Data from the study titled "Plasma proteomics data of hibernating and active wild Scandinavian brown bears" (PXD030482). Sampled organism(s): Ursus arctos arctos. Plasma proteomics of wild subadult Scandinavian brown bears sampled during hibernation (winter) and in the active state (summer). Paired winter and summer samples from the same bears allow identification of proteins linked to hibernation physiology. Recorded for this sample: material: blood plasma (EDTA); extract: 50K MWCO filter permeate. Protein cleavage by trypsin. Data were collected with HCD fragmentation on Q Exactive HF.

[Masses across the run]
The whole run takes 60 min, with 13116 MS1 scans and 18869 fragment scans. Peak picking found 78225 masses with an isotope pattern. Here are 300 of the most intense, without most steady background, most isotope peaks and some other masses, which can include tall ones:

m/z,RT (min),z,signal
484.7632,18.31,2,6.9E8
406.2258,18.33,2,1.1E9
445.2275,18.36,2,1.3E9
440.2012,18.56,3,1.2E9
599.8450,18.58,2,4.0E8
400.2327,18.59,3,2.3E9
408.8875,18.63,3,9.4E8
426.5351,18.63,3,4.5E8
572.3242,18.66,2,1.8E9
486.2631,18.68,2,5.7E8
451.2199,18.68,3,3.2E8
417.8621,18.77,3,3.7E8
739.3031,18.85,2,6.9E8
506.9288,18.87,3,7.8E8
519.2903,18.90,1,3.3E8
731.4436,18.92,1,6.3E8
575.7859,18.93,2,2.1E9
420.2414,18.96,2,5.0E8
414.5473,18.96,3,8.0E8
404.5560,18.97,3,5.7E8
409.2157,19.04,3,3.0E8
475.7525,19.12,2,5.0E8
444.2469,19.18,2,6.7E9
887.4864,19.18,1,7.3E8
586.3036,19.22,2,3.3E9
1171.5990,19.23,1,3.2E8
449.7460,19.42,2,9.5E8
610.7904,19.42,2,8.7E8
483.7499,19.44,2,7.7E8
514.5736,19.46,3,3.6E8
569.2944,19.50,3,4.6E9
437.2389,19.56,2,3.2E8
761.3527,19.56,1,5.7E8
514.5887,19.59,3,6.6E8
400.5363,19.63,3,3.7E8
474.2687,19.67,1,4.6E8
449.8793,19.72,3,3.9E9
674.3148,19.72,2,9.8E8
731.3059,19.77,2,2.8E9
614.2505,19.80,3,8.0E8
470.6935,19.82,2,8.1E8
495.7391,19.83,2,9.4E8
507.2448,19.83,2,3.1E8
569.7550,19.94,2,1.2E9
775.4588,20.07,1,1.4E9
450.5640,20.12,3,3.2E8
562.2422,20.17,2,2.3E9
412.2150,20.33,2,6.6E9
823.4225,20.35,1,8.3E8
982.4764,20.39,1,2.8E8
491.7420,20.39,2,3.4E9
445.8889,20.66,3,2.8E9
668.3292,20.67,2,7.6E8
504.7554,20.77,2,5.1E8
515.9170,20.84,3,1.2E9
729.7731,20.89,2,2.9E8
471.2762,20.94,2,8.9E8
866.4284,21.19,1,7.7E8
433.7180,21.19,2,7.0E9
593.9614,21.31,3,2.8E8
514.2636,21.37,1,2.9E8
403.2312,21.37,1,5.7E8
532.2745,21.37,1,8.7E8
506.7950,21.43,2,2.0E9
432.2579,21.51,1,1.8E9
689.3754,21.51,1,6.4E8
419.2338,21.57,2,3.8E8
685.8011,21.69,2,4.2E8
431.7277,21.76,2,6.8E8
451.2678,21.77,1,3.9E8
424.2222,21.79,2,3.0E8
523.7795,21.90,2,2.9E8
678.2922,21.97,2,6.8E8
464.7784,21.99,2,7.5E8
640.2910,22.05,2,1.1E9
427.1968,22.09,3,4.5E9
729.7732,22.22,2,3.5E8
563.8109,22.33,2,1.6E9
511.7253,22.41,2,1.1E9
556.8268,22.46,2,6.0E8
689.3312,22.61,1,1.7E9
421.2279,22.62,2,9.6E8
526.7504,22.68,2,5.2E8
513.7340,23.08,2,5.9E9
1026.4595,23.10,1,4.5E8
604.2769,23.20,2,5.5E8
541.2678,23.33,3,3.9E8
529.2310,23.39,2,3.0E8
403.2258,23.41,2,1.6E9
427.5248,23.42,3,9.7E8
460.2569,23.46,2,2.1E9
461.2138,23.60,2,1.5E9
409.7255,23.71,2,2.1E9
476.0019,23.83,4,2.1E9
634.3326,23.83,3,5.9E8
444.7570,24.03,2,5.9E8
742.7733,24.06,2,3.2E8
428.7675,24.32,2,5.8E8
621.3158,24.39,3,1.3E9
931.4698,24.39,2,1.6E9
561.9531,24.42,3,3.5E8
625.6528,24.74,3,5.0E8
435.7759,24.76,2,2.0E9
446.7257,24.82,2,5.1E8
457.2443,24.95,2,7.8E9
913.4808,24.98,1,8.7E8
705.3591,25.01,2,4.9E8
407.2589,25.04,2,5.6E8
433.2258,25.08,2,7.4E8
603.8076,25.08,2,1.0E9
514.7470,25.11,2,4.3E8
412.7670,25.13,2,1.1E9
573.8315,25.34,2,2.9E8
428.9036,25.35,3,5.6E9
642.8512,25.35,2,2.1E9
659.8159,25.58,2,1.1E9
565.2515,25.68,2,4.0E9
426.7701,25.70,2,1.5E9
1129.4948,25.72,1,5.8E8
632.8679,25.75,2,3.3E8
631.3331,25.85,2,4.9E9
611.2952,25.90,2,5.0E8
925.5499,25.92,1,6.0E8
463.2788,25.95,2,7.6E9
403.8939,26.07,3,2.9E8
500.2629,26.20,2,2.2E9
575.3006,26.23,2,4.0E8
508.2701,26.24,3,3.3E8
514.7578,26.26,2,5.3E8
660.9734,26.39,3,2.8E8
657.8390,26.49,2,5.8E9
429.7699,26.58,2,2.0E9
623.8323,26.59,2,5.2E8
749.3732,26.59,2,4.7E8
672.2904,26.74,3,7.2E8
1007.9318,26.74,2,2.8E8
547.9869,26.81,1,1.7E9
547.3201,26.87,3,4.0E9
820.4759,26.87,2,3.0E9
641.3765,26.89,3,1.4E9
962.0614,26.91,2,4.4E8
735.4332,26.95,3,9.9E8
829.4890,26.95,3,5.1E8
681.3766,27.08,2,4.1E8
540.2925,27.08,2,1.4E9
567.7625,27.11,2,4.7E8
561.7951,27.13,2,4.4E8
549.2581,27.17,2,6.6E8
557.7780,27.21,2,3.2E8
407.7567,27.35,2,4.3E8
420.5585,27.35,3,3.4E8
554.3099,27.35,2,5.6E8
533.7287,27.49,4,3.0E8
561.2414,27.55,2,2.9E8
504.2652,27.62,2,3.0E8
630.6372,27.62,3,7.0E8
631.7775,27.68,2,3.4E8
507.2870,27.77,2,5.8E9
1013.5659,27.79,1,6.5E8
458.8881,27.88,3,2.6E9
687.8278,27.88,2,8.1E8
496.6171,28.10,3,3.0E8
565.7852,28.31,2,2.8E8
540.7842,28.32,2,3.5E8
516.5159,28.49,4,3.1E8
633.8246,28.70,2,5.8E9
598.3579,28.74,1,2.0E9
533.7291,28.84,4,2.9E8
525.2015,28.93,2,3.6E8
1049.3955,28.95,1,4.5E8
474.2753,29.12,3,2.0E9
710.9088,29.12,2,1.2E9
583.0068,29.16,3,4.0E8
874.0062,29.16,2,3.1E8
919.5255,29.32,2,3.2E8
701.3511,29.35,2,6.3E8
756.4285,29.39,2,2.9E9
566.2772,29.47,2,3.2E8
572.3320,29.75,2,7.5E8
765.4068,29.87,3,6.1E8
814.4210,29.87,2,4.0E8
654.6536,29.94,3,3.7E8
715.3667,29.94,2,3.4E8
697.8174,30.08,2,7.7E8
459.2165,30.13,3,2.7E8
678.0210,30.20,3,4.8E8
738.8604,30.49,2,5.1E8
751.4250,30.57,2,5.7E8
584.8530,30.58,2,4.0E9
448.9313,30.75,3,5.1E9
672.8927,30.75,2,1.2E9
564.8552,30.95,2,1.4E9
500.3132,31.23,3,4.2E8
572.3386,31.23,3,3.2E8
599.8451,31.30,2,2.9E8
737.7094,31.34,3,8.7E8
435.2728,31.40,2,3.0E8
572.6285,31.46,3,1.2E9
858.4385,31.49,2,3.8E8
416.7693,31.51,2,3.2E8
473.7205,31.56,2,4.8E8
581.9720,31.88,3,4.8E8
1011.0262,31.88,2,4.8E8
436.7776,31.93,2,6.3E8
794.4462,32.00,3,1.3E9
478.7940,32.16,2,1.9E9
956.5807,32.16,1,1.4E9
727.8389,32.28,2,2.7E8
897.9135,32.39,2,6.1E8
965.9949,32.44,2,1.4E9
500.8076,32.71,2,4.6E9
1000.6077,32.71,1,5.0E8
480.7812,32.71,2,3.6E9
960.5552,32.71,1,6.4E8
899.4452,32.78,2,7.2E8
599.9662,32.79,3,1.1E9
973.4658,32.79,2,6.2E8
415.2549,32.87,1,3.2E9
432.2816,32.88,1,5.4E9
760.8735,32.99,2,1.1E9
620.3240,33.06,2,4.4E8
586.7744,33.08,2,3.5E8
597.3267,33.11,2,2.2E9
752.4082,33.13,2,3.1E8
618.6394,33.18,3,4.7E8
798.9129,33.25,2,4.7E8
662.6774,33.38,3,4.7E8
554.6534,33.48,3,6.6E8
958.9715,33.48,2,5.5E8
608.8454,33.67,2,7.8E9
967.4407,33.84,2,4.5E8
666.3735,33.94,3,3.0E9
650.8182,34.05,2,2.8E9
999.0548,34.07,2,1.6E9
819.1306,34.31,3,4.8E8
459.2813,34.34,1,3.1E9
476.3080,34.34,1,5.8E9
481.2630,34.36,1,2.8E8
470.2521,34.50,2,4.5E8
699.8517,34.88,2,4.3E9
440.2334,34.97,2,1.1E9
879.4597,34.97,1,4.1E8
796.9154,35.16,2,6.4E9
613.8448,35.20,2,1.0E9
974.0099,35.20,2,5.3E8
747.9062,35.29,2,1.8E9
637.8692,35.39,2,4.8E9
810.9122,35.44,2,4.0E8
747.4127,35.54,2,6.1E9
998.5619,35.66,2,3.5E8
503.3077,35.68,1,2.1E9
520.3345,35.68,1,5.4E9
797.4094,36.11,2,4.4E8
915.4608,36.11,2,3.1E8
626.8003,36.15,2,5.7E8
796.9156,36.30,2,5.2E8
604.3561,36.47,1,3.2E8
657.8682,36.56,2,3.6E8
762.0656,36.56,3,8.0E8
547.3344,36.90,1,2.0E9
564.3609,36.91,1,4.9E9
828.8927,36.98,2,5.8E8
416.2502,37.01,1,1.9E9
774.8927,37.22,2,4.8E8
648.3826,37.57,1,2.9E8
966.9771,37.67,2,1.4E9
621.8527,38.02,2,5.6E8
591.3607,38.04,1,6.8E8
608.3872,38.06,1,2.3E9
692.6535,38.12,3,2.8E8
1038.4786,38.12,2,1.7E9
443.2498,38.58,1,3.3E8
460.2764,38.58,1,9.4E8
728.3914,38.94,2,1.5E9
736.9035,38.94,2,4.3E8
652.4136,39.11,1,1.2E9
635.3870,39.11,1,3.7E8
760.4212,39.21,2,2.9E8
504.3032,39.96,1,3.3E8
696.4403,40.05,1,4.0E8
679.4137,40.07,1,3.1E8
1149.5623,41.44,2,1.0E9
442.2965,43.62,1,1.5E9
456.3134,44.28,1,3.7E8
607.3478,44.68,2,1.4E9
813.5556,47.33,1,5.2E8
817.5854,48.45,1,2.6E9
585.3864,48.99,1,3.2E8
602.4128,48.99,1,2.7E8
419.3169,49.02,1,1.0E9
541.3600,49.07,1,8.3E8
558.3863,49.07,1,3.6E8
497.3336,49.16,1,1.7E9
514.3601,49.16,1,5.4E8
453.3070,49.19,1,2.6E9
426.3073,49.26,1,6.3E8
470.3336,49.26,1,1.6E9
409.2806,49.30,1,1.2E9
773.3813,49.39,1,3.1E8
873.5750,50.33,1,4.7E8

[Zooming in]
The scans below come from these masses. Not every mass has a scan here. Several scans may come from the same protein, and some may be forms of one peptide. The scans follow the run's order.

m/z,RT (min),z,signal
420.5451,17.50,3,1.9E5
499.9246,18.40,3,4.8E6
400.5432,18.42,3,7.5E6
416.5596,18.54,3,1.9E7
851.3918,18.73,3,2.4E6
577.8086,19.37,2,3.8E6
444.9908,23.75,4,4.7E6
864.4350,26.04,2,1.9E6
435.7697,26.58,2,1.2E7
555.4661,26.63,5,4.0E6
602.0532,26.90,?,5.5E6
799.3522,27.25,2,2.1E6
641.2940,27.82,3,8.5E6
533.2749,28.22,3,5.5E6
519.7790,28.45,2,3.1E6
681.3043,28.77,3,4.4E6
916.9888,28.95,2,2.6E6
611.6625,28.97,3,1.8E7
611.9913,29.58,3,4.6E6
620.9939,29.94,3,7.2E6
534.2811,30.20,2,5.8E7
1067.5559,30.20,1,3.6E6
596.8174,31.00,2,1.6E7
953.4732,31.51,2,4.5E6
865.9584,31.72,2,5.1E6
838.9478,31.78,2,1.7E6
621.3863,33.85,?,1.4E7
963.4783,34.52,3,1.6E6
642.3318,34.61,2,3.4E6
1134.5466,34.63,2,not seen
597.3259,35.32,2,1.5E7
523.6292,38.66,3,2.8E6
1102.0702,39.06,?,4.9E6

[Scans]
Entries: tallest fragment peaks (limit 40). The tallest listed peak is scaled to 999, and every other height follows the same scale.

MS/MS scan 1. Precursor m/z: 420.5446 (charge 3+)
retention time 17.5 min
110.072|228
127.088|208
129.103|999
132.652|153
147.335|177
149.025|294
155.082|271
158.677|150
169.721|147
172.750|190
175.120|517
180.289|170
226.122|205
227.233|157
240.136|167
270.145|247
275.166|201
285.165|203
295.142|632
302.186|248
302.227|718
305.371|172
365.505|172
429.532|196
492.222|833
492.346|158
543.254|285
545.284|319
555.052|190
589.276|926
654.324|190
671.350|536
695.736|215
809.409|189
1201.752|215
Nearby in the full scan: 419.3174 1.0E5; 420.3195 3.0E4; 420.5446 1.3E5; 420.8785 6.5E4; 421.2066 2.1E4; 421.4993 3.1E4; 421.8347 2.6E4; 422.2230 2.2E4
Rank 1: QREEKPAMDR
ID confidence: 99%
Protein: Extracellular matrix protein 1 (ECM1, A0A452RHI7, Ursus americanus)
Assigned peaks: 175.120 y1+; 285.165 b2+; 295.142 y5++; 492.222 y4+; 543.254 b4+; 589.276 y5+; 654.324 b5-NH3+; 671.350 b5+

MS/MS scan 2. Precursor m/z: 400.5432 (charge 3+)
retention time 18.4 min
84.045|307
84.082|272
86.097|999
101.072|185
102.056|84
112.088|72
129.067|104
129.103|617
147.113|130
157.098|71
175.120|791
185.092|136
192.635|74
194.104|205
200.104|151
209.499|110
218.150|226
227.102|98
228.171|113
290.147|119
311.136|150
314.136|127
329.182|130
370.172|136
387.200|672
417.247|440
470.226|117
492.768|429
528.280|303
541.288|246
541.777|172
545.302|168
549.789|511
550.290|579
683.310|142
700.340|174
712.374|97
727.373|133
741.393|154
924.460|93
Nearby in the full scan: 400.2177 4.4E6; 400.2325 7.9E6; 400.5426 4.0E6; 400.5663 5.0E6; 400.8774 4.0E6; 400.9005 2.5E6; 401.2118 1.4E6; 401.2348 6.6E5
Rank 1: TSNRPSGIPDR
ID confidence: 98%
Protein: Ig-like domain-containing protein (A0A452RJL6, Ursus americanus)
Assigned peaks: 86.097 imm(L/I); 112.088 imm(R-NH3); 175.120 y1+; 194.104 y3++; 290.147 y2+; 370.172 y3-NH3+; 387.200 y3+; 549.789 y10++; 550.290 y10++ M+1; 683.310 b7-NH3+; 700.340 b7+; 741.393 y7+

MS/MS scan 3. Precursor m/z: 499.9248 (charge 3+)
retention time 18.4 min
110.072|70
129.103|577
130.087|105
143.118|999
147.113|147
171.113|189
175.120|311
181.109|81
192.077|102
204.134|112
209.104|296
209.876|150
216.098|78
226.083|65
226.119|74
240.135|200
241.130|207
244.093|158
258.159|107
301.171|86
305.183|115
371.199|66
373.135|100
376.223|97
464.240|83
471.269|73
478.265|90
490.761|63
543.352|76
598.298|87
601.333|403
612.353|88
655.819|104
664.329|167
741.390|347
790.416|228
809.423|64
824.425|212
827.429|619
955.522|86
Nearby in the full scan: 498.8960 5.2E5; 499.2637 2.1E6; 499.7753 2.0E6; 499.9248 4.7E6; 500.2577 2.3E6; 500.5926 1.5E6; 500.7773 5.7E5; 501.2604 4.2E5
Rank 1: GLNEEKPEPQATGK
ID confidence: 99%
Protein: Trans-golgi network protein 2 (A0A452SU43, Ursus americanus)
Assigned peaks: 129.103 y1-H2O+; 130.087 y1-NH3+; 143.118 a2+; 147.113 y1+; 171.113 b2+; 204.134 y2+; 216.098 internal-NE-CO; 226.083 internal-NE-H2O; 226.119 internal-PQ; 244.093 internal-NE; 301.171 y6++; 305.183 y3+; 373.135 internal-NEE; 376.223 y4+; 478.265 y9++; 598.298 y11-H2O++; 601.333 y6+; 655.819 y12-NH3++; 664.329 y12++; 809.423 y8-H2O+; 827.429 y8+; 955.522 y9+

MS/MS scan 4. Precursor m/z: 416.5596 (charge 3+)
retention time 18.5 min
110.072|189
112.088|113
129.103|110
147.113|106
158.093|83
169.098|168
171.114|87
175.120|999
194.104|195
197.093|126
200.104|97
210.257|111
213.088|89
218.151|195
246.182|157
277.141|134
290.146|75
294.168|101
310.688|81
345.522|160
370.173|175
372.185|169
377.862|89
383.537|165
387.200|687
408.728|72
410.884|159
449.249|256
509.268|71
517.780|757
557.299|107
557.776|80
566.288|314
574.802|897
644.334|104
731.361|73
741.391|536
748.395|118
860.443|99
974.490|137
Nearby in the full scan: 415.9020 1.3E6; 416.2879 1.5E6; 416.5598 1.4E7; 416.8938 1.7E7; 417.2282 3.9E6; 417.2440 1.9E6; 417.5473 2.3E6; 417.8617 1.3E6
Rank 1: VNHRPSGIPDR
ID confidence: 75%
Not ruled out: none of these 25%
Assigned peaks: 110.072 imm(H); 112.088 imm(R-NH3); 158.093 y1-NH3+; 171.114 internal-GI; 175.120 y1+; 194.104 y3++; 197.093 b2-NH3+; 213.088 internal-PD; 290.146 y2+; 294.168 internal-HR; 345.522 y9+++; 370.173 y3-NH3+; 383.537 y10+++; 387.200 y3+; 410.884 parent-NH3+++; 449.249 y8++; 509.268 y9-NH3++; 517.780 y9++; 557.299 y5+; 566.288 y10-NH3++; 574.802 y10++; 644.334 y6+; 731.361 b7-NH3+; 741.391 y7+; 748.395 b7+

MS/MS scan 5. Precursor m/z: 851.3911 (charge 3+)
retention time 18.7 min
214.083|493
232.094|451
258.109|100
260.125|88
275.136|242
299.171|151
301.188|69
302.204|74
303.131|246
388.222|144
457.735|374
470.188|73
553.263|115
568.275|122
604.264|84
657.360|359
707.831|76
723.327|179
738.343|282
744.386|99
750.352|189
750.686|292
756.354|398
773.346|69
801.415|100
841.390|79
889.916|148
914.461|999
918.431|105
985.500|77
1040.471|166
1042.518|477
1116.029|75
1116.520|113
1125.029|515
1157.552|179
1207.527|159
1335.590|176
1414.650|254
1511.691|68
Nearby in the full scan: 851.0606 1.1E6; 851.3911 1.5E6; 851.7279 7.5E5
Rank 1: DKDGSADTKPTQVDTSRSYYMW as its M+1 isotope
ID confidence: 40%
Not ruled out: none of these 60%
Protein: Leucine rich repeat neuronal 1 (LRRN1, A0A452RUD2, Ursus americanus), if the peptide is right
Assigned peaks: 918.431 b9+; 1116.520 b11+

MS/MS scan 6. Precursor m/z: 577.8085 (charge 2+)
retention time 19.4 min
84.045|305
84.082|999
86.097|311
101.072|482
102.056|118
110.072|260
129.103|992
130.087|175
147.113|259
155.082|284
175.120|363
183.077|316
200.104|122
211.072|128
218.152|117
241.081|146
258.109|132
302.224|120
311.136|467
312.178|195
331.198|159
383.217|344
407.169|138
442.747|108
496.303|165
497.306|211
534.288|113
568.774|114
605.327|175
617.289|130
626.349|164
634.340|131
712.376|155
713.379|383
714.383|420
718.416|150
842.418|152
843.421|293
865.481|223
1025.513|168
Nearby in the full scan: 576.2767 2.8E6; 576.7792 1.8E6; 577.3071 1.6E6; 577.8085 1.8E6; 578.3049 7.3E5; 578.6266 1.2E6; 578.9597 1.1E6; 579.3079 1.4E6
Rank 1: KC[+57.0215]FLASTQAK as its M+1 isotope
ID confidence: 99%
Protein: Tetranectin (CLEC3B, A0A384D5Y5, Ursus maritimus)
Assigned peaks: 84.045 imm(Q-NH3); 84.082 imm(K-NH3); 86.097 imm(L/I); 101.072 imm(Q); 129.103 y1-H2O+; 130.087 y1-NH3+; 147.113 y1+; 218.152 y2+; 534.288 y5+; 605.327 y6+; 718.416 y7+; 865.481 y8+; 1025.513 y9+

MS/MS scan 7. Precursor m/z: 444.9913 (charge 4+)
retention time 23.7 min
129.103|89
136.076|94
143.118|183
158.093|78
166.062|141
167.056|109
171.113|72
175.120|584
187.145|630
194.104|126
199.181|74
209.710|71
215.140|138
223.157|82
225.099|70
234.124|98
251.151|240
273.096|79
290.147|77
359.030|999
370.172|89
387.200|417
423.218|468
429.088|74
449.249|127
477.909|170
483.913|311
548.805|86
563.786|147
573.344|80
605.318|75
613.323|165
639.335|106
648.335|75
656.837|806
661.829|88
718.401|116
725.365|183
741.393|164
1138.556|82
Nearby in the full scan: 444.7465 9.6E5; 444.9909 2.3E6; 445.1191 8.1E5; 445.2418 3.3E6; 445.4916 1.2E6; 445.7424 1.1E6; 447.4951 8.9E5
Compared with scan 2, this peptide measures about 577.33 Da heavier. Recurring here: scan 2's y1+, y2+, y3+, y3++ and y7+.
Rank 1: TIIYSTSNRPSGIPDR
ID confidence: 90%
Protein: Ig-like domain-containing protein (A0A452RJL6, Ursus americanus)
Assigned peaks: 136.076 imm(Y); 158.093 y1-NH3+; 175.120 y1+; 187.145 a2+; 194.104 y3++; 215.140 b2+; 290.147 y2+; 370.172 y3-NH3+; 387.200 y3+; 449.249 y8++; 483.913 y13+++; 639.335 b12++; 725.365 y13++; 741.393 y7+

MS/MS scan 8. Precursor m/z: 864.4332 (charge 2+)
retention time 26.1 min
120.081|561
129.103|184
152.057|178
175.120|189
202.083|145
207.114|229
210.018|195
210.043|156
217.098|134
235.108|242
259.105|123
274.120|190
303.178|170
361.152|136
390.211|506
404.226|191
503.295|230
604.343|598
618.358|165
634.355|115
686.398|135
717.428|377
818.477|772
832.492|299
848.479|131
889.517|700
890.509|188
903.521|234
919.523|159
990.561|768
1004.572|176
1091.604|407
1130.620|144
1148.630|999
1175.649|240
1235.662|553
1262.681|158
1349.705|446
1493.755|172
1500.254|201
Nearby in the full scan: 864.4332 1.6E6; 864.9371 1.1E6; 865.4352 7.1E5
Rank 1: FSGSNSGTTATLTISGAR
ID confidence: 75%
Not ruled out: none of these 25%
Assigned peaks: 120.081 imm(F); 175.120 y1+; 202.083 internal-SN; 207.114 a2+; 217.098 b2-H2O+; 235.108 b2+; 259.105 internal-GSN; 274.120 b3-H2O+; 303.178 y3+; 361.152 b4-H2O+; 390.211 y4+; 503.295 y5+; 604.343 y6+; 717.428 y7+; 818.477 y8+; 889.517 y9+; 990.561 y10+; 1091.604 y11+; 1130.620 y12-H2O+; 1148.630 y12+; 1235.662 y13+; 1349.705 y14+; 1493.755 y16+

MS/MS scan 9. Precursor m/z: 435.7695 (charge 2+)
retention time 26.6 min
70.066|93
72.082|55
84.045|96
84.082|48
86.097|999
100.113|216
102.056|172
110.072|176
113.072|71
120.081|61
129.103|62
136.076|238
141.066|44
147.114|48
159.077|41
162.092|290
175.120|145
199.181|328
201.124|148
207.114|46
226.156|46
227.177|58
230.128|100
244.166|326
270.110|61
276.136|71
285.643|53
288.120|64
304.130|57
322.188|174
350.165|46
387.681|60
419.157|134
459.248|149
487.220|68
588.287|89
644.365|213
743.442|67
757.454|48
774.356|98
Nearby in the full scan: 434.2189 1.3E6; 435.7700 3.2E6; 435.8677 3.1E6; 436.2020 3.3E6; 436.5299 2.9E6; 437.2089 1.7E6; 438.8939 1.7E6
Rank 1: LLGTELPK
ID confidence: 98%
Protein: Complement C1s subcomponent (C1S, A0A452SF74, Ursus americanus)
Assigned peaks: 70.066 imm(P); 84.045 imm(E-H2O); 84.082 imm(K-NH3); 86.097 imm(L/I); 102.056 imm(E); 129.103 y1-H2O+; 147.114 y1+; 199.181 a2+; 226.156 y2-H2O+; 227.177 b2+; 244.166 y2+; 270.110 internal-GTE-H2O; 288.120 internal-GTE; 644.365 y6+; 757.454 y7+

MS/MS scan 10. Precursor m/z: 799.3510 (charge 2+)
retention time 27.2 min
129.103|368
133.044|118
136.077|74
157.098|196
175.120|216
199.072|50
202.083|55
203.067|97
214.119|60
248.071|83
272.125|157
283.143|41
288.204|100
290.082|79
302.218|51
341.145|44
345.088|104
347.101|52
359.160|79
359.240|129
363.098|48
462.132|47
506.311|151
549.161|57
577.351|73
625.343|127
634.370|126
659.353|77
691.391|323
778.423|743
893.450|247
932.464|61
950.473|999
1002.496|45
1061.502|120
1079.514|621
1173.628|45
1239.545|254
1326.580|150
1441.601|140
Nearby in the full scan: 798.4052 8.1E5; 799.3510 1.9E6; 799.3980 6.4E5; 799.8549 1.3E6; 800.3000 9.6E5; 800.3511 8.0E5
Rank 1: GVDSC[+57.0215]EGDSGGAFALR
ID confidence: 99%
Protein: Complement C1s subcomponent (C1S, A0A452SF74, Ursus americanus)
Assigned peaks: 129.103 a2+; 133.044 imm(C(cam)); 157.098 b2+; 175.120 y1+; 202.083 internal-SGG; 203.067 internal-DS; 248.071 internal-SC[+57.0215]; 272.125 b3+; 288.204 y2+; 290.082 internal-C[+57.0215]E; 341.145 b4-H2O+; 345.088 internal-DSC[+57.0215]-H2O; 347.101 internal-C[+57.0215]EG; 359.160 b4+; 359.240 y3+; 363.098 internal-DSC[+57.0215]; 462.132 internal-C[+57.0215]EGD; 506.311 y4+; 577.351 y5+; 634.370 y6+; 691.391 y7+; 778.423 y8+; 893.450 y9+; 932.464 y10-H2O+; 950.473 y10+; 1061.502 y11-H2O+; 1079.514 y11+; 1239.545 y12+; 1326.580 y13+; 1441.601 y14+

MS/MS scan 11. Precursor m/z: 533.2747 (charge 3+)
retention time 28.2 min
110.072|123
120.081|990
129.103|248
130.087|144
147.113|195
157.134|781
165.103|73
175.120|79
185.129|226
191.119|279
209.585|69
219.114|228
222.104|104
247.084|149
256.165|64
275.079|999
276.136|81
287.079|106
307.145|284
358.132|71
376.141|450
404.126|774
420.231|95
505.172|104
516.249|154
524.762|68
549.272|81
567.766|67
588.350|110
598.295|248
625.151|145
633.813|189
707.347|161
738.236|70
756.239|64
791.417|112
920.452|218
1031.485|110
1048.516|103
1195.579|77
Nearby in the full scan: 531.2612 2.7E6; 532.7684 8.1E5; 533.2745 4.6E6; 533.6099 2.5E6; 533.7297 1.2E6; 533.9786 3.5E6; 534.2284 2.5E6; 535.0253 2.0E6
Rank 1: ALFAFQENKEIC[+57.0215]K
ID confidence: 99%
Protein: C4b-binding protein beta chain (C4BPB, A0A384BLY4, Ursus maritimus)
Assigned peaks: 120.081 imm(F); 129.103 y1-H2O+; 130.087 y1-NH3+; 147.113 y1+; 157.134 a2+; 185.129 b2+; 191.119 internal-FA-CO; 219.114 internal-FA; 276.136 internal-FQ; 307.145 y2+; 420.231 y3+; 516.249 y8-NH3++; 524.762 y8++; 549.272 y4+; 598.295 y9++; 633.813 y10++; 707.347 y11++; 791.417 y6+; 920.452 y7+; 1031.485 y8-NH3+; 1048.516 y8+; 1195.579 y9+

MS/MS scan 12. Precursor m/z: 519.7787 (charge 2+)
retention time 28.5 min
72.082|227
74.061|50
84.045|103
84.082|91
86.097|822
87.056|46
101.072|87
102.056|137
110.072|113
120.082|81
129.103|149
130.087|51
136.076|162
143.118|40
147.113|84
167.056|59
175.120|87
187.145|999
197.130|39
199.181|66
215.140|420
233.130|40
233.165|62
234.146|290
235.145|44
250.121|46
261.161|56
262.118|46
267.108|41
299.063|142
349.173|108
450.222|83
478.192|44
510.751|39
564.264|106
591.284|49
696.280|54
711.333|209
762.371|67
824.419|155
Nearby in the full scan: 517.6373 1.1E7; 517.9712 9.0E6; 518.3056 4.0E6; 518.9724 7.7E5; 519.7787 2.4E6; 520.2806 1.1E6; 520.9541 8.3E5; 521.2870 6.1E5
Rank 1: TLIFNTN[+0.9840]SK
ID confidence: 99%
Protein: Ig-like domain-containing protein (A0A452R730, Ursus americanus)
Assigned peaks: 74.061 a1+; 84.082 imm(K-NH3); 86.097 imm(L/I); 87.056 imm(N); 120.082 imm(F); 129.103 y1-H2O+; 130.087 y1-NH3+; 147.113 y1+; 187.145 a2+; 197.130 b2-H2O+; 215.140 b2+; 233.165 internal-IF-CO; 234.146 y2+; 261.161 internal-IF; 262.118 internal-FN; 349.173 y3+; 450.222 y4+; 478.192 internal-FNTN[+0.9840]; 564.264 y5+; 711.333 y6+; 824.419 y7+

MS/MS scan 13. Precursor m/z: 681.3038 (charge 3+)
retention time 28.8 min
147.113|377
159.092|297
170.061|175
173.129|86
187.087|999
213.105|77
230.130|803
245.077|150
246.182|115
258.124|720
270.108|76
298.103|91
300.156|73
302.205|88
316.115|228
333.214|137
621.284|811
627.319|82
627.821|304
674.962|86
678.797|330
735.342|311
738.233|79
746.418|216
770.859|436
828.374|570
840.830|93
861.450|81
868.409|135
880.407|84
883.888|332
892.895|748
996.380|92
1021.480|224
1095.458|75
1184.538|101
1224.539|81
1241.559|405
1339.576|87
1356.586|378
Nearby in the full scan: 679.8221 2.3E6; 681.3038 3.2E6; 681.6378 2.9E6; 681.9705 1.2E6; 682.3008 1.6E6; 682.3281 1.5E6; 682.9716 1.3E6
Rank 1: AWEDALDGYC[+57.0215]DREQSVK
ID confidence: 98%
Protein: Extracellular matrix protein 1 (ECM1, A0A452RHI7, Ursus americanus)
Assigned peaks: 147.113 y1+; 159.092 imm(W); 230.130 a2+; 245.077 internal-ED; 246.182 y2+; 258.124 b2+; 298.103 internal-EDA-H2O; 300.156 internal-DAL; 316.115 internal-EDA; 333.214 y3+; 621.284 y10++; 678.797 y11++; 735.342 y12++; 746.418 y6+; 770.859 y13++; 828.374 y14++; 861.450 y7+; 883.888 y15-H2O++; 892.895 y15++; 1021.480 y8+; 1184.538 y9+; 1224.539 y10-NH3+; 1241.559 y10+; 1356.586 y11+

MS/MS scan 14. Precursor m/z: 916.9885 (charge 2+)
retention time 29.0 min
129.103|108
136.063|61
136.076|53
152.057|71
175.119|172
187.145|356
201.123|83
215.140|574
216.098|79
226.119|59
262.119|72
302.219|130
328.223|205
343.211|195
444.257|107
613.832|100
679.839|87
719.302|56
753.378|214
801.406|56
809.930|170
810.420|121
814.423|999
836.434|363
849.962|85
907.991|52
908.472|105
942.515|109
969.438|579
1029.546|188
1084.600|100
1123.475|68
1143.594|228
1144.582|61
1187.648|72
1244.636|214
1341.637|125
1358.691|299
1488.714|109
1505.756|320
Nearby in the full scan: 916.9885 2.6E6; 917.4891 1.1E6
Against scan 12, this peptide measures about 794.42 Da heavier. Recurring here: that scan's b2+. Shifted by that mass: that scan's y3+ to 1143.594 (y10+ here), y4+ to 1244.636 (y11+ here), y5+ to 1358.691 (y12+ here), y6+ to 1505.756 (y13+ here).
Rank 1: TLIFNTNSKPSWTPAR
ID confidence: 99%
Protein: Ig-like domain-containing protein (A0A452R730, Ursus americanus)
Assigned peaks: 175.119 y1+; 187.145 a2+; 215.140 b2+; 216.098 internal-NT; 262.119 internal-FN; 328.223 b3+; 343.211 y3+; 444.257 y4+; 679.839 y12++; 753.378 y13++; 801.406 y14-NH3++; 809.930 y14++; 814.423 y7+; 907.991 parent-H2O++; 908.472 parent-NH3++; 942.515 y8+; 1029.546 y9+; 1143.594 y10+; 1244.636 y11+; 1341.637 y12-NH3+; 1358.691 y12+; 1488.714 y13-NH3+; 1505.756 y13+

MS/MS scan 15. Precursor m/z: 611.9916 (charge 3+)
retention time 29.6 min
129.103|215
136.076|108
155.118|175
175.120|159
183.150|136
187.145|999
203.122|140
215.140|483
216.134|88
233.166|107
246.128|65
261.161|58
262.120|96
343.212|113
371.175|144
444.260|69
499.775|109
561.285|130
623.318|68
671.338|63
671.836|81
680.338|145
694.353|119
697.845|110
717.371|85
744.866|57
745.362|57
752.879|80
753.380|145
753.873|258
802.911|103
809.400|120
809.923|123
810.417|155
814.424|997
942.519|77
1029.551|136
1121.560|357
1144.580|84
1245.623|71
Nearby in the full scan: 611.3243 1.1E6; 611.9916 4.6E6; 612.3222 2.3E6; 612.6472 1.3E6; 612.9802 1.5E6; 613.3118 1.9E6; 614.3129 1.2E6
Relative to scan 14, the neutral mass is about 0.99 Da heavier. Recurring here: that scan's b2+, y1+, y3+, y4+, y7+, y8+ and y9+. Shifted by that mass, divided by the ion's charge: that scan's y10+ to 1144.580, y11+ to 1245.623, y12++ to 680.338, y13++ to 753.873, y14++ to 810.417.
Rank 1: TLIFNTN[+0.9840]SKPSWTPAR
ID confidence: 99%
Protein: Ig-like domain-containing protein (A0A452R730, Ursus americanus)
Assigned peaks: 175.120 y1+; 187.145 a2+; 215.140 b2+; 216.134 internal-SK; 233.166 internal-IF-CO; 261.161 internal-IF; 262.120 internal-FN; 343.212 y3+; 371.175 internal-PSW; 444.260 y4+; 623.318 y11++; 671.338 y12-H2O++; 671.836 y12-H2O++ M+1; 680.338 y12++; 717.371 y6+; 744.866 y13-H2O++; 745.362 y13-NH3++; 753.873 y13++; 810.417 y14++; 814.424 y7+; 942.519 y8+; 1029.551 y9+; 1144.580 y10+; 1245.623 y11+

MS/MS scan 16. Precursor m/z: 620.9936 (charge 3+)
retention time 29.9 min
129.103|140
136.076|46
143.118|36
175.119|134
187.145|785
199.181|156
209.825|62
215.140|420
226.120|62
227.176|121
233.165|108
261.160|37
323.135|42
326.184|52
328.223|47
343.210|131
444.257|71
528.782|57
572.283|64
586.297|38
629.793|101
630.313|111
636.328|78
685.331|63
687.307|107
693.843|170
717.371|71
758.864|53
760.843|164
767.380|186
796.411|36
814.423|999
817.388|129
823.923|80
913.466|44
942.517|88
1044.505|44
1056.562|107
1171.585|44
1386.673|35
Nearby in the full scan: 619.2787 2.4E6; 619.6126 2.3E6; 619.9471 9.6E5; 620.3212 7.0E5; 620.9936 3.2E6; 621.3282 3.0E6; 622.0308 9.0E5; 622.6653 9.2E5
Against scan 14, the neutral mass is about 28.00 Da heavier. Shared peaks include scan 14's b2+, b3+, y1+, y3+, y4+, y7+ and y8+. Moved by the same mass, divided by the ion's charge: scan 14's y10+ to 1171.585, y12+ to 1386.673, y12++ to 693.843, y13++ to 767.380, y14++ to 823.923.
Rank 1: TLIFNTNS[+27.9949]KPSWTPAR
ID confidence: 85%
Not ruled out: none of these 15%
Protein: Ig-like domain-containing protein (A0A452R730, Ursus americanus)
Assigned peaks: 175.119 y1+; 187.145 a2+; 199.181 internal-LI-CO; 215.140 b2+; 227.176 internal-LI; 233.165 internal-IF-CO; 261.160 internal-IF; 326.184 y3-NH3+; 328.223 b3+; 343.210 y3+; 444.257 y4+; 586.297 y10++; 685.331 y12-NH3++; 693.843 y12++; 717.371 y6+; 758.864 y13-NH3++; 767.380 y13++; 796.411 y7-H2O+; 814.423 y7+; 823.923 y14++; 942.517 y8+; 1171.585 y10+; 1386.673 y12+

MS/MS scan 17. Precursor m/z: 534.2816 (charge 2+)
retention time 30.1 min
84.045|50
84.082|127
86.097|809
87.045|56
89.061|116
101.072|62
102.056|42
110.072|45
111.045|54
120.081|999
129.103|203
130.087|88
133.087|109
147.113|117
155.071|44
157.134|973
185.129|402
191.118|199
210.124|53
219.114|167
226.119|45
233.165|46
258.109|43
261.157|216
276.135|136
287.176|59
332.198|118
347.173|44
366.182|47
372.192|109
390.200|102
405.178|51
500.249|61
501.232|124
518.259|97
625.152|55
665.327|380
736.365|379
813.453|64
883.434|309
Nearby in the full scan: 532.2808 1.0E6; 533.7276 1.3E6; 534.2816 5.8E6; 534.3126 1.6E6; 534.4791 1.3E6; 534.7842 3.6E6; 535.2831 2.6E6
Against scan 11, this peptide measures about 530.25 Da lighter. Shared peaks include scan 11's b2+ and y1+. Moved by the same mass: scan 11's y6+ to 261.157 (y2+ here), y7+ to 390.200 (y3+ here), y8+ to 518.259 (y4+ here), y9+ to 665.327 (y5+ here).
Rank 1: ALFAFQENK
ID confidence: 99%
Protein: C4b-binding protein beta chain (C4BPB, A0A384BLY4, Ursus maritimus)
Assigned peaks: 84.045 imm(E-H2O); 84.082 imm(K-NH3); 86.097 imm(L/I); 101.072 imm(Q); 102.056 imm(E); 120.081 imm(F); 129.103 y1-H2O+; 130.087 y1-NH3+; 147.113 y1+; 157.134 a2+; 185.129 b2+; 191.118 internal-FA-CO; 219.114 internal-FA; 258.109 internal-QE; 261.157 y2+; 276.135 internal-FQ; 332.198 b3+; 347.173 internal-AFQ; 366.182 internal-FAF; 372.192 y3-H2O+; 390.200 y3+; 405.178 internal-FQE; 500.249 y4-H2O+; 501.232 y4-NH3+; 518.259 y4+; 665.327 y5+; 736.365 y6+; 883.434 y7+

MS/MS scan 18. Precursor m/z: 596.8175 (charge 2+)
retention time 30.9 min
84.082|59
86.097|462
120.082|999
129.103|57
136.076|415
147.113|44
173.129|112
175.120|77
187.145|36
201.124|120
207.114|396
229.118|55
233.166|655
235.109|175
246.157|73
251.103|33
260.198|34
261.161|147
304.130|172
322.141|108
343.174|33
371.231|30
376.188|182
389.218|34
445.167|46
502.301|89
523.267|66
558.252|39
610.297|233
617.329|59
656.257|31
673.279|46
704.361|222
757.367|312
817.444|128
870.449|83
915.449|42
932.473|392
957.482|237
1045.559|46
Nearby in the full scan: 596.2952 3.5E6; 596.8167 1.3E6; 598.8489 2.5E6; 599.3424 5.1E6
Rank 1: FLDLSDNQLK
ID confidence: 99%
Protein: Leucine rich alpha-2-glycoprotein 1 (LRG1, A0A452RY42, Ursus americanus)
Assigned peaks: 84.082 imm(K-NH3); 86.097 imm(L/I); 120.082 imm(F); 129.103 y1-H2O+; 147.113 y1+; 173.129 internal-LS-CO; 201.124 internal-LS; 229.118 internal-LD; 233.166 a2+; 260.198 y2+; 261.161 b2+; 371.231 y3-NH3+; 376.188 b3+; 445.167 internal-SDNQ; 502.301 y4+; 617.329 y5+; 704.361 y6+; 817.444 y7+; 915.449 y8-NH3+; 932.473 y8+; 1045.559 y9+
Another precursor seems to contribute: AYSLFSYNAR (2+, m/z 596.29): 175.120 y1+; 235.109 b2+; 246.157 y2+; 322.141 b3+; 523.267 y4+; 610.297 y5+; 757.367 y6+; 870.449 y7+; 957.482 y8+

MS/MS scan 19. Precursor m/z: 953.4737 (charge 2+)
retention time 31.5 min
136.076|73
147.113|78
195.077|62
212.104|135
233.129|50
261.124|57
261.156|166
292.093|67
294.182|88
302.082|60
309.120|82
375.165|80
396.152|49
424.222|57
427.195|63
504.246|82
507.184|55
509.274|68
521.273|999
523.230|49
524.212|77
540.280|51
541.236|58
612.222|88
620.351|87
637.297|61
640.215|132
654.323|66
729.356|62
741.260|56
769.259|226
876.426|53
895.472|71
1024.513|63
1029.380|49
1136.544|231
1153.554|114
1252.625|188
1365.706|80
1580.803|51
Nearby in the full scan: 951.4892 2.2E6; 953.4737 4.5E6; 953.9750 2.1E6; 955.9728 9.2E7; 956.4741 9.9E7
Rank 1: NPNSQIVEEFQVPYNK
ID confidence: 99%
Protein: Complement C1s subcomponent (C1S, A0A452SF74, Ursus americanus)
Assigned peaks: 136.076 imm(Y); 147.113 y1+; 195.077 b2-NH3+; 212.104 b2+; 233.129 internal-PY-CO; 261.124 internal-PY; 261.156 y2+; 309.120 b3-NH3+; 375.165 internal-PYN; 396.152 b4-NH3+; 424.222 y3+; 427.195 internal-PNSQ; 504.246 y4-NH3+; 521.273 y4+; 523.230 b5-H2O+; 524.212 b5-NH3+; 540.280 internal-PNSQI; 541.236 b5+; 637.297 b6-NH3+; 654.323 b6+; 895.472 y7+; 1024.513 y8+; 1153.554 y9+; 1252.625 y10+; 1365.706 y11+; 1580.803 y13+

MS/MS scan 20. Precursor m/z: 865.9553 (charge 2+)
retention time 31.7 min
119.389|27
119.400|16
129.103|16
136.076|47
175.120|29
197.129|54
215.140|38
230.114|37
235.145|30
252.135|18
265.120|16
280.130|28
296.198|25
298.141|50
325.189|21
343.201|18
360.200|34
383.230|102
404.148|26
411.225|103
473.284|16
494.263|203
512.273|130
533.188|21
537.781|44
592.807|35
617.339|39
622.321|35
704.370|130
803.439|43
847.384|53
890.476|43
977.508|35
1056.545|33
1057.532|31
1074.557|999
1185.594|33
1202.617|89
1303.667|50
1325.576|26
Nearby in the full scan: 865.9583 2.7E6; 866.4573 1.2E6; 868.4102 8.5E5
Rank 1: QSVLTQPSSVSGSLGQR
ID confidence: 99%
Protein: Ig-like domain-containing protein (A0A452RJL6, Ursus americanus)
Assigned peaks: 175.120 y1+; 197.129 internal-LT-H2O; 215.140 internal-LT; 230.114 internal-TQ; 298.141 b3-NH3+; 325.189 internal-LTQ-H2O; 343.201 internal-LTQ; 360.200 y3+; 411.225 b4-NH3+; 473.284 y4+; 512.273 b5-NH3+; 537.781 y11++; 592.807 y12-H2O++; 617.339 y6+; 704.370 y7+; 803.439 y8+; 890.476 y9+; 977.508 y10+; 1056.545 y11-H2O+; 1057.532 y11-NH3+; 1074.557 y11+; 1185.594 y12-NH3+; 1202.617 y12+; 1303.667 y13+

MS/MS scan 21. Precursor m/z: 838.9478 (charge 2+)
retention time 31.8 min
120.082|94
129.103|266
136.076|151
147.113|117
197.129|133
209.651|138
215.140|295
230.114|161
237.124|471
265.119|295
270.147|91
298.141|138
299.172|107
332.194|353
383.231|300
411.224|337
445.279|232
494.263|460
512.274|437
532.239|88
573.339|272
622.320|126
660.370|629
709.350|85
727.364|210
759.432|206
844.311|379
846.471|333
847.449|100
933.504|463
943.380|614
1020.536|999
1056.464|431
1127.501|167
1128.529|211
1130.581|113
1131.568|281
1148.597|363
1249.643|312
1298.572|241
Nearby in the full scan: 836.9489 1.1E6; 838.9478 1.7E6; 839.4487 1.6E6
Rank 1: QSVLTQSSSVSGALGQK
ID confidence: 75%
Not ruled out: none of these 25%
Assigned peaks: 129.103 y1-H2O+; 147.113 y1+; 197.129 internal-LT-H2O; 215.140 internal-LT; 230.114 internal-TQ; 298.141 b3-NH3+; 299.172 internal-LGQ; 332.194 y3+; 411.224 b4-NH3+; 445.279 y4+; 512.274 b5-NH3+; 573.339 y6+; 660.370 y7+; 727.364 b7-NH3+; 759.432 y8+; 846.471 y9+; 933.504 y10+; 1020.536 y11+; 1130.581 y12-H2O+; 1131.568 y12-NH3+; 1148.597 y12+; 1249.643 y13+

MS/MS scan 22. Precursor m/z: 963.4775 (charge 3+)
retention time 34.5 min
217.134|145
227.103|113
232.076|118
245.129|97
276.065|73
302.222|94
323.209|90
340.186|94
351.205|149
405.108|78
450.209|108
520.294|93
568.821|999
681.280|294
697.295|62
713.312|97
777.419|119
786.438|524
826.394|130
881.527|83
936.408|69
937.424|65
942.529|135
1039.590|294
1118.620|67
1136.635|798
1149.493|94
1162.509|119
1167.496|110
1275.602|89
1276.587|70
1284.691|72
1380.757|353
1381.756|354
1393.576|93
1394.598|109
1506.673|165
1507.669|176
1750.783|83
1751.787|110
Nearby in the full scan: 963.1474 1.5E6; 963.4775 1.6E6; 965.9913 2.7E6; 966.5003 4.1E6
Rank 1: AC[+57.0215]PSHQPGTSSGPELPFPPGVPTLDNVK as its M+2 isotope
ID confidence: 90%
Protein: Extracellular matrix protein 1 (ECM1, A0A452RHI7, Ursus americanus)
Assigned peaks: 217.134 internal-PF-CO; 227.103 internal-PE; 232.076 b2+; 245.129 internal-PF; 340.186 internal-PEL; 351.205 internal-PPGV; 450.209 internal-PSHQ; 520.294 y10++; 568.821 y11++; 681.280 b6+; 697.295 b14++; 786.438 y7+; 936.408 b9+; 942.529 y9+; 1039.590 y10+; 1118.620 y11-H2O+; 1136.635 y11+; 1167.496 b12+; 1380.757 y13+; 1381.756 y13+ M+1; 1393.576 b14+; 1506.673 b15+; 1507.669 b15+ M+1; 1750.783 b17+; 1751.787 b17+ M+1

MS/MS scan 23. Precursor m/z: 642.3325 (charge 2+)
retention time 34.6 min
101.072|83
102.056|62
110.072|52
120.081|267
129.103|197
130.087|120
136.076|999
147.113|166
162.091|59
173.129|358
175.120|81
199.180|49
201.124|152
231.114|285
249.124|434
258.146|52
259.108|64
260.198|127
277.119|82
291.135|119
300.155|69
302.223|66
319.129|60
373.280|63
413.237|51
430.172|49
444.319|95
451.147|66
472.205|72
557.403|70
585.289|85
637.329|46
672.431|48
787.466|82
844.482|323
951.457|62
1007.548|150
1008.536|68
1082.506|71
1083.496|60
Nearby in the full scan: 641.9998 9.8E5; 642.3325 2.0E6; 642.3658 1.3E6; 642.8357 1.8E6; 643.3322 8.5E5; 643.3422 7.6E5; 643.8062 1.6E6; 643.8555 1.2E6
Rank 1: EFYGDDIALLK
ID confidence: 99%
Protein: Complement C2 (C2, A0A452SHH9, Ursus americanus)
Assigned peaks: 102.056 a1+; 120.081 imm(F); 129.103 y1-H2O+; 130.087 y1-NH3+; 136.076 imm(Y); 147.113 y1+; 249.124 a2+; 259.108 b2-H2O+; 260.198 y2+; 277.119 b2+; 300.155 internal-DIA; 373.280 y3+; 444.319 y4+; 451.147 internal-YGDD; 557.403 y5+; 672.431 y6+; 787.466 y7+; 844.482 y8+; 1007.548 y9+

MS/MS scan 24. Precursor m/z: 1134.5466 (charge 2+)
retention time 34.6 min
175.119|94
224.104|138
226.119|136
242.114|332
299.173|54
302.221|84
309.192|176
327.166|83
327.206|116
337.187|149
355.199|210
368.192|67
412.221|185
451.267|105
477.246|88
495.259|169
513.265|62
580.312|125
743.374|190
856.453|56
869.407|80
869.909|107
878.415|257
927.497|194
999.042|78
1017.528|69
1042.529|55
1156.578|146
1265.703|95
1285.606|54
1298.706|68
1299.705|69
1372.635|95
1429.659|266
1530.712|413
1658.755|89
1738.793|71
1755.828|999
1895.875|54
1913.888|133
Rank 1: [+26.0157]-GGTLGTPQTGSENDALYEYLR
ID confidence: 80%
Not ruled out: none of these 20%
Protein: Tetranectin (CLEC3B, A0A384D5Y5, Ursus maritimus), if the peptide is right
Assigned peaks: 175.119 y1+; 224.104 b3-H2O+; 226.119 internal-PQ; 242.114 b3+; 327.166 internal-TPQ; 327.206 a4+; 337.187 b4-H2O+; 355.199 b4+; 412.221 b5+; 451.267 y3+; 495.259 b6-H2O+; 513.265 b6+; 580.312 y4+; 743.374 y5+; 856.453 y6+; 869.407 y15-H2O++; 869.909 y15-NH3++; 878.415 y15++; 927.497 y7+; 1042.529 y8+; 1156.578 y9+; 1285.606 y10+; 1372.635 y11+; 1429.659 y12+; 1530.712 y13+; 1658.755 y14+; 1738.793 y15-NH3+; 1755.828 y15+; 1895.875 y17-H2O+; 1913.888 y17+

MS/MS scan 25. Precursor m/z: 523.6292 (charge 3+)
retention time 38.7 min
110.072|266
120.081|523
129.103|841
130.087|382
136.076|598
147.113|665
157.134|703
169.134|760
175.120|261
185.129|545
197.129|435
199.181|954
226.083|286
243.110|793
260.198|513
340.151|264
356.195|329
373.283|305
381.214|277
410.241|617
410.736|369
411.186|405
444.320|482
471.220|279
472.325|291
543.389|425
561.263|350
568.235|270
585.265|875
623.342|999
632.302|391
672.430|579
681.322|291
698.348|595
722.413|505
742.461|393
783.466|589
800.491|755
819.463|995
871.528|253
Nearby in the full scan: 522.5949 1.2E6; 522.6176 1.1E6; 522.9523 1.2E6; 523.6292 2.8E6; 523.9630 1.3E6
Rank 1: NQLDNLAQEVALLK
ID confidence: 99%
Protein: Tetranectin (CLEC3B, A0A384D5Y5, Ursus maritimus)
Assigned peaks: 129.103 y1-H2O+; 130.087 y1-NH3+; 147.113 y1+; 157.134 internal-LA-CO; 185.129 internal-LA; 226.083 b2-NH3+; 243.110 b2+; 260.198 y2+; 356.195 b3+; 373.283 y3+; 444.320 y4+; 471.220 b4+; 543.389 y5+; 568.235 b5-NH3+; 585.265 b5+; 672.430 y6+; 681.322 b6-NH3+; 698.348 b6+; 783.466 y7-NH3+; 800.491 y7+; 871.528 y8+

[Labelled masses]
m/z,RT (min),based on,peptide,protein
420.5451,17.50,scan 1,QREEKPAMDR,ECM1
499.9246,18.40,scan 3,GLNEEKPEPQATGK,Trans-golgi network protein 2 (A0A452SU43)
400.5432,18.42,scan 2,TSNRPSGIPDR,Ig-like domain-containing protein (A0A452RJL6)
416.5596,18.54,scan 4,VNHRPSGIPDR (uncertain),-
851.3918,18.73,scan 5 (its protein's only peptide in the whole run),DKDGSADTKPTQVDTSRSYYMW as its M+1 isotope (only a guess),"LRRN1, if the peptide is right (rests on one peptide)"
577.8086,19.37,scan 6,KC[+57.0215]FLASTQAK as its M+1 isotope,CLEC3B
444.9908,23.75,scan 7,TIIYSTSNRPSGIPDR,Ig-like domain-containing protein (A0A452RJL6)
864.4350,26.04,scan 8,FSGSNSGTTATLTISGAR (uncertain),-
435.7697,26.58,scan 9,LLGTELPK,C1S
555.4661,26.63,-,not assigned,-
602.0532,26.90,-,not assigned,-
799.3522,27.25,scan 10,GVDSC[+57.0215]EGDSGGAFALR,C1S
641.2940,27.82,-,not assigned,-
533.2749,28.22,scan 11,ALFAFQENKEIC[+57.0215]K,C4BPB
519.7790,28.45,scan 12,TLIFNTN[+0.9840]SK,Ig-like domain-containing protein (A0A452R730)
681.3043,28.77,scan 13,AWEDALDGYC[+57.0215]DREQSVK,ECM1
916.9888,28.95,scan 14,TLIFNTNSKPSWTPAR,Ig-like domain-containing protein (A0A452R730)
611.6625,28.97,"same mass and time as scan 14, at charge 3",TLIFNTNSKPSWTPAR,Ig-like domain-containing protein (A0A452R730)
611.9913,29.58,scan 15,TLIFNTN[+0.9840]SKPSWTPAR,Ig-like domain-containing protein (A0A452R730)
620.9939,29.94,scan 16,TLIFNTNS[+27.9949]KPSWTPAR,Ig-like domain-containing protein (A0A452R730)
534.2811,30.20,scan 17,ALFAFQENK,C4BPB
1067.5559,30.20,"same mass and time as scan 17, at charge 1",ALFAFQENK,C4BPB
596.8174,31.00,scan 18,FLDLSDNQLK,LRG1
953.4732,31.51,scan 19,NPNSQIVEEFQVPYNK,C1S
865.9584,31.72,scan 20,QSVLTQPSSVSGSLGQR,Ig-like domain-containing protein (A0A452RJL6)
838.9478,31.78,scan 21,QSVLTQSSSVSGALGQK (uncertain),-
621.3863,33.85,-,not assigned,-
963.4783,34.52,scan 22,AC[+57.0215]PSHQPGTSSGPELPFPPGVPTLDNVK as its M+2 isotope,ECM1
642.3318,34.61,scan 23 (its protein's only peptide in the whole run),EFYGDDIALLK,Complement C2 (A0A452SHH9) (rests on one peptide)
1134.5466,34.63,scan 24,[+26.0157]-GGTLGTPQTGSENDALYEYLR (uncertain),"CLEC3B, if the peptide is right"
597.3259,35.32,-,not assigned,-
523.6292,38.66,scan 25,NQLDNLAQEVALLK,CLEC3B
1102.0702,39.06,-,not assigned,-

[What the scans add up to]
- Scans 1, 13 and 22: 3 peptides of Extracellular matrix protein 1 (ECM1, A0A452RHI7, Ursus americanus). These scans cover residues 7-16, 162-189 and 240-256 of its 422 residues.
- Scans 2, 7 and 20: 3 peptides of Ig-like domain-containing protein (A0A452RJL6, Ursus americanus). These scans cover residues 1-17 and 48-63 of its 127 residues.
- Scans 6 and 25: 2 peptides of Tetranectin (CLEC3B, A0A384D5Y5, Ursus maritimus). These scans cover residues 49-62 and 80-89 of its 202 residues. Scan 24 may belong here too.
- Scans 9, 10 and 19: 3 peptides of Complement C1s subcomponent (C1S, A0A452SF74, Ursus americanus). These scans cover residues 96-111, 419-426 and 630-645 of its 695 residues.
- Scans 11 and 17: 2 peptides of C4b-binding protein beta chain (C4BPB, A0A384BLY4, Ursus maritimus). These scans cover residues 208-220 of its 256 residues.
- Scans 12, 14, 15 and 16: 2 peptides of Ig-like domain-containing protein (A0A452R730, Ursus americanus). These scans cover residues 48-63 of its 104 residues.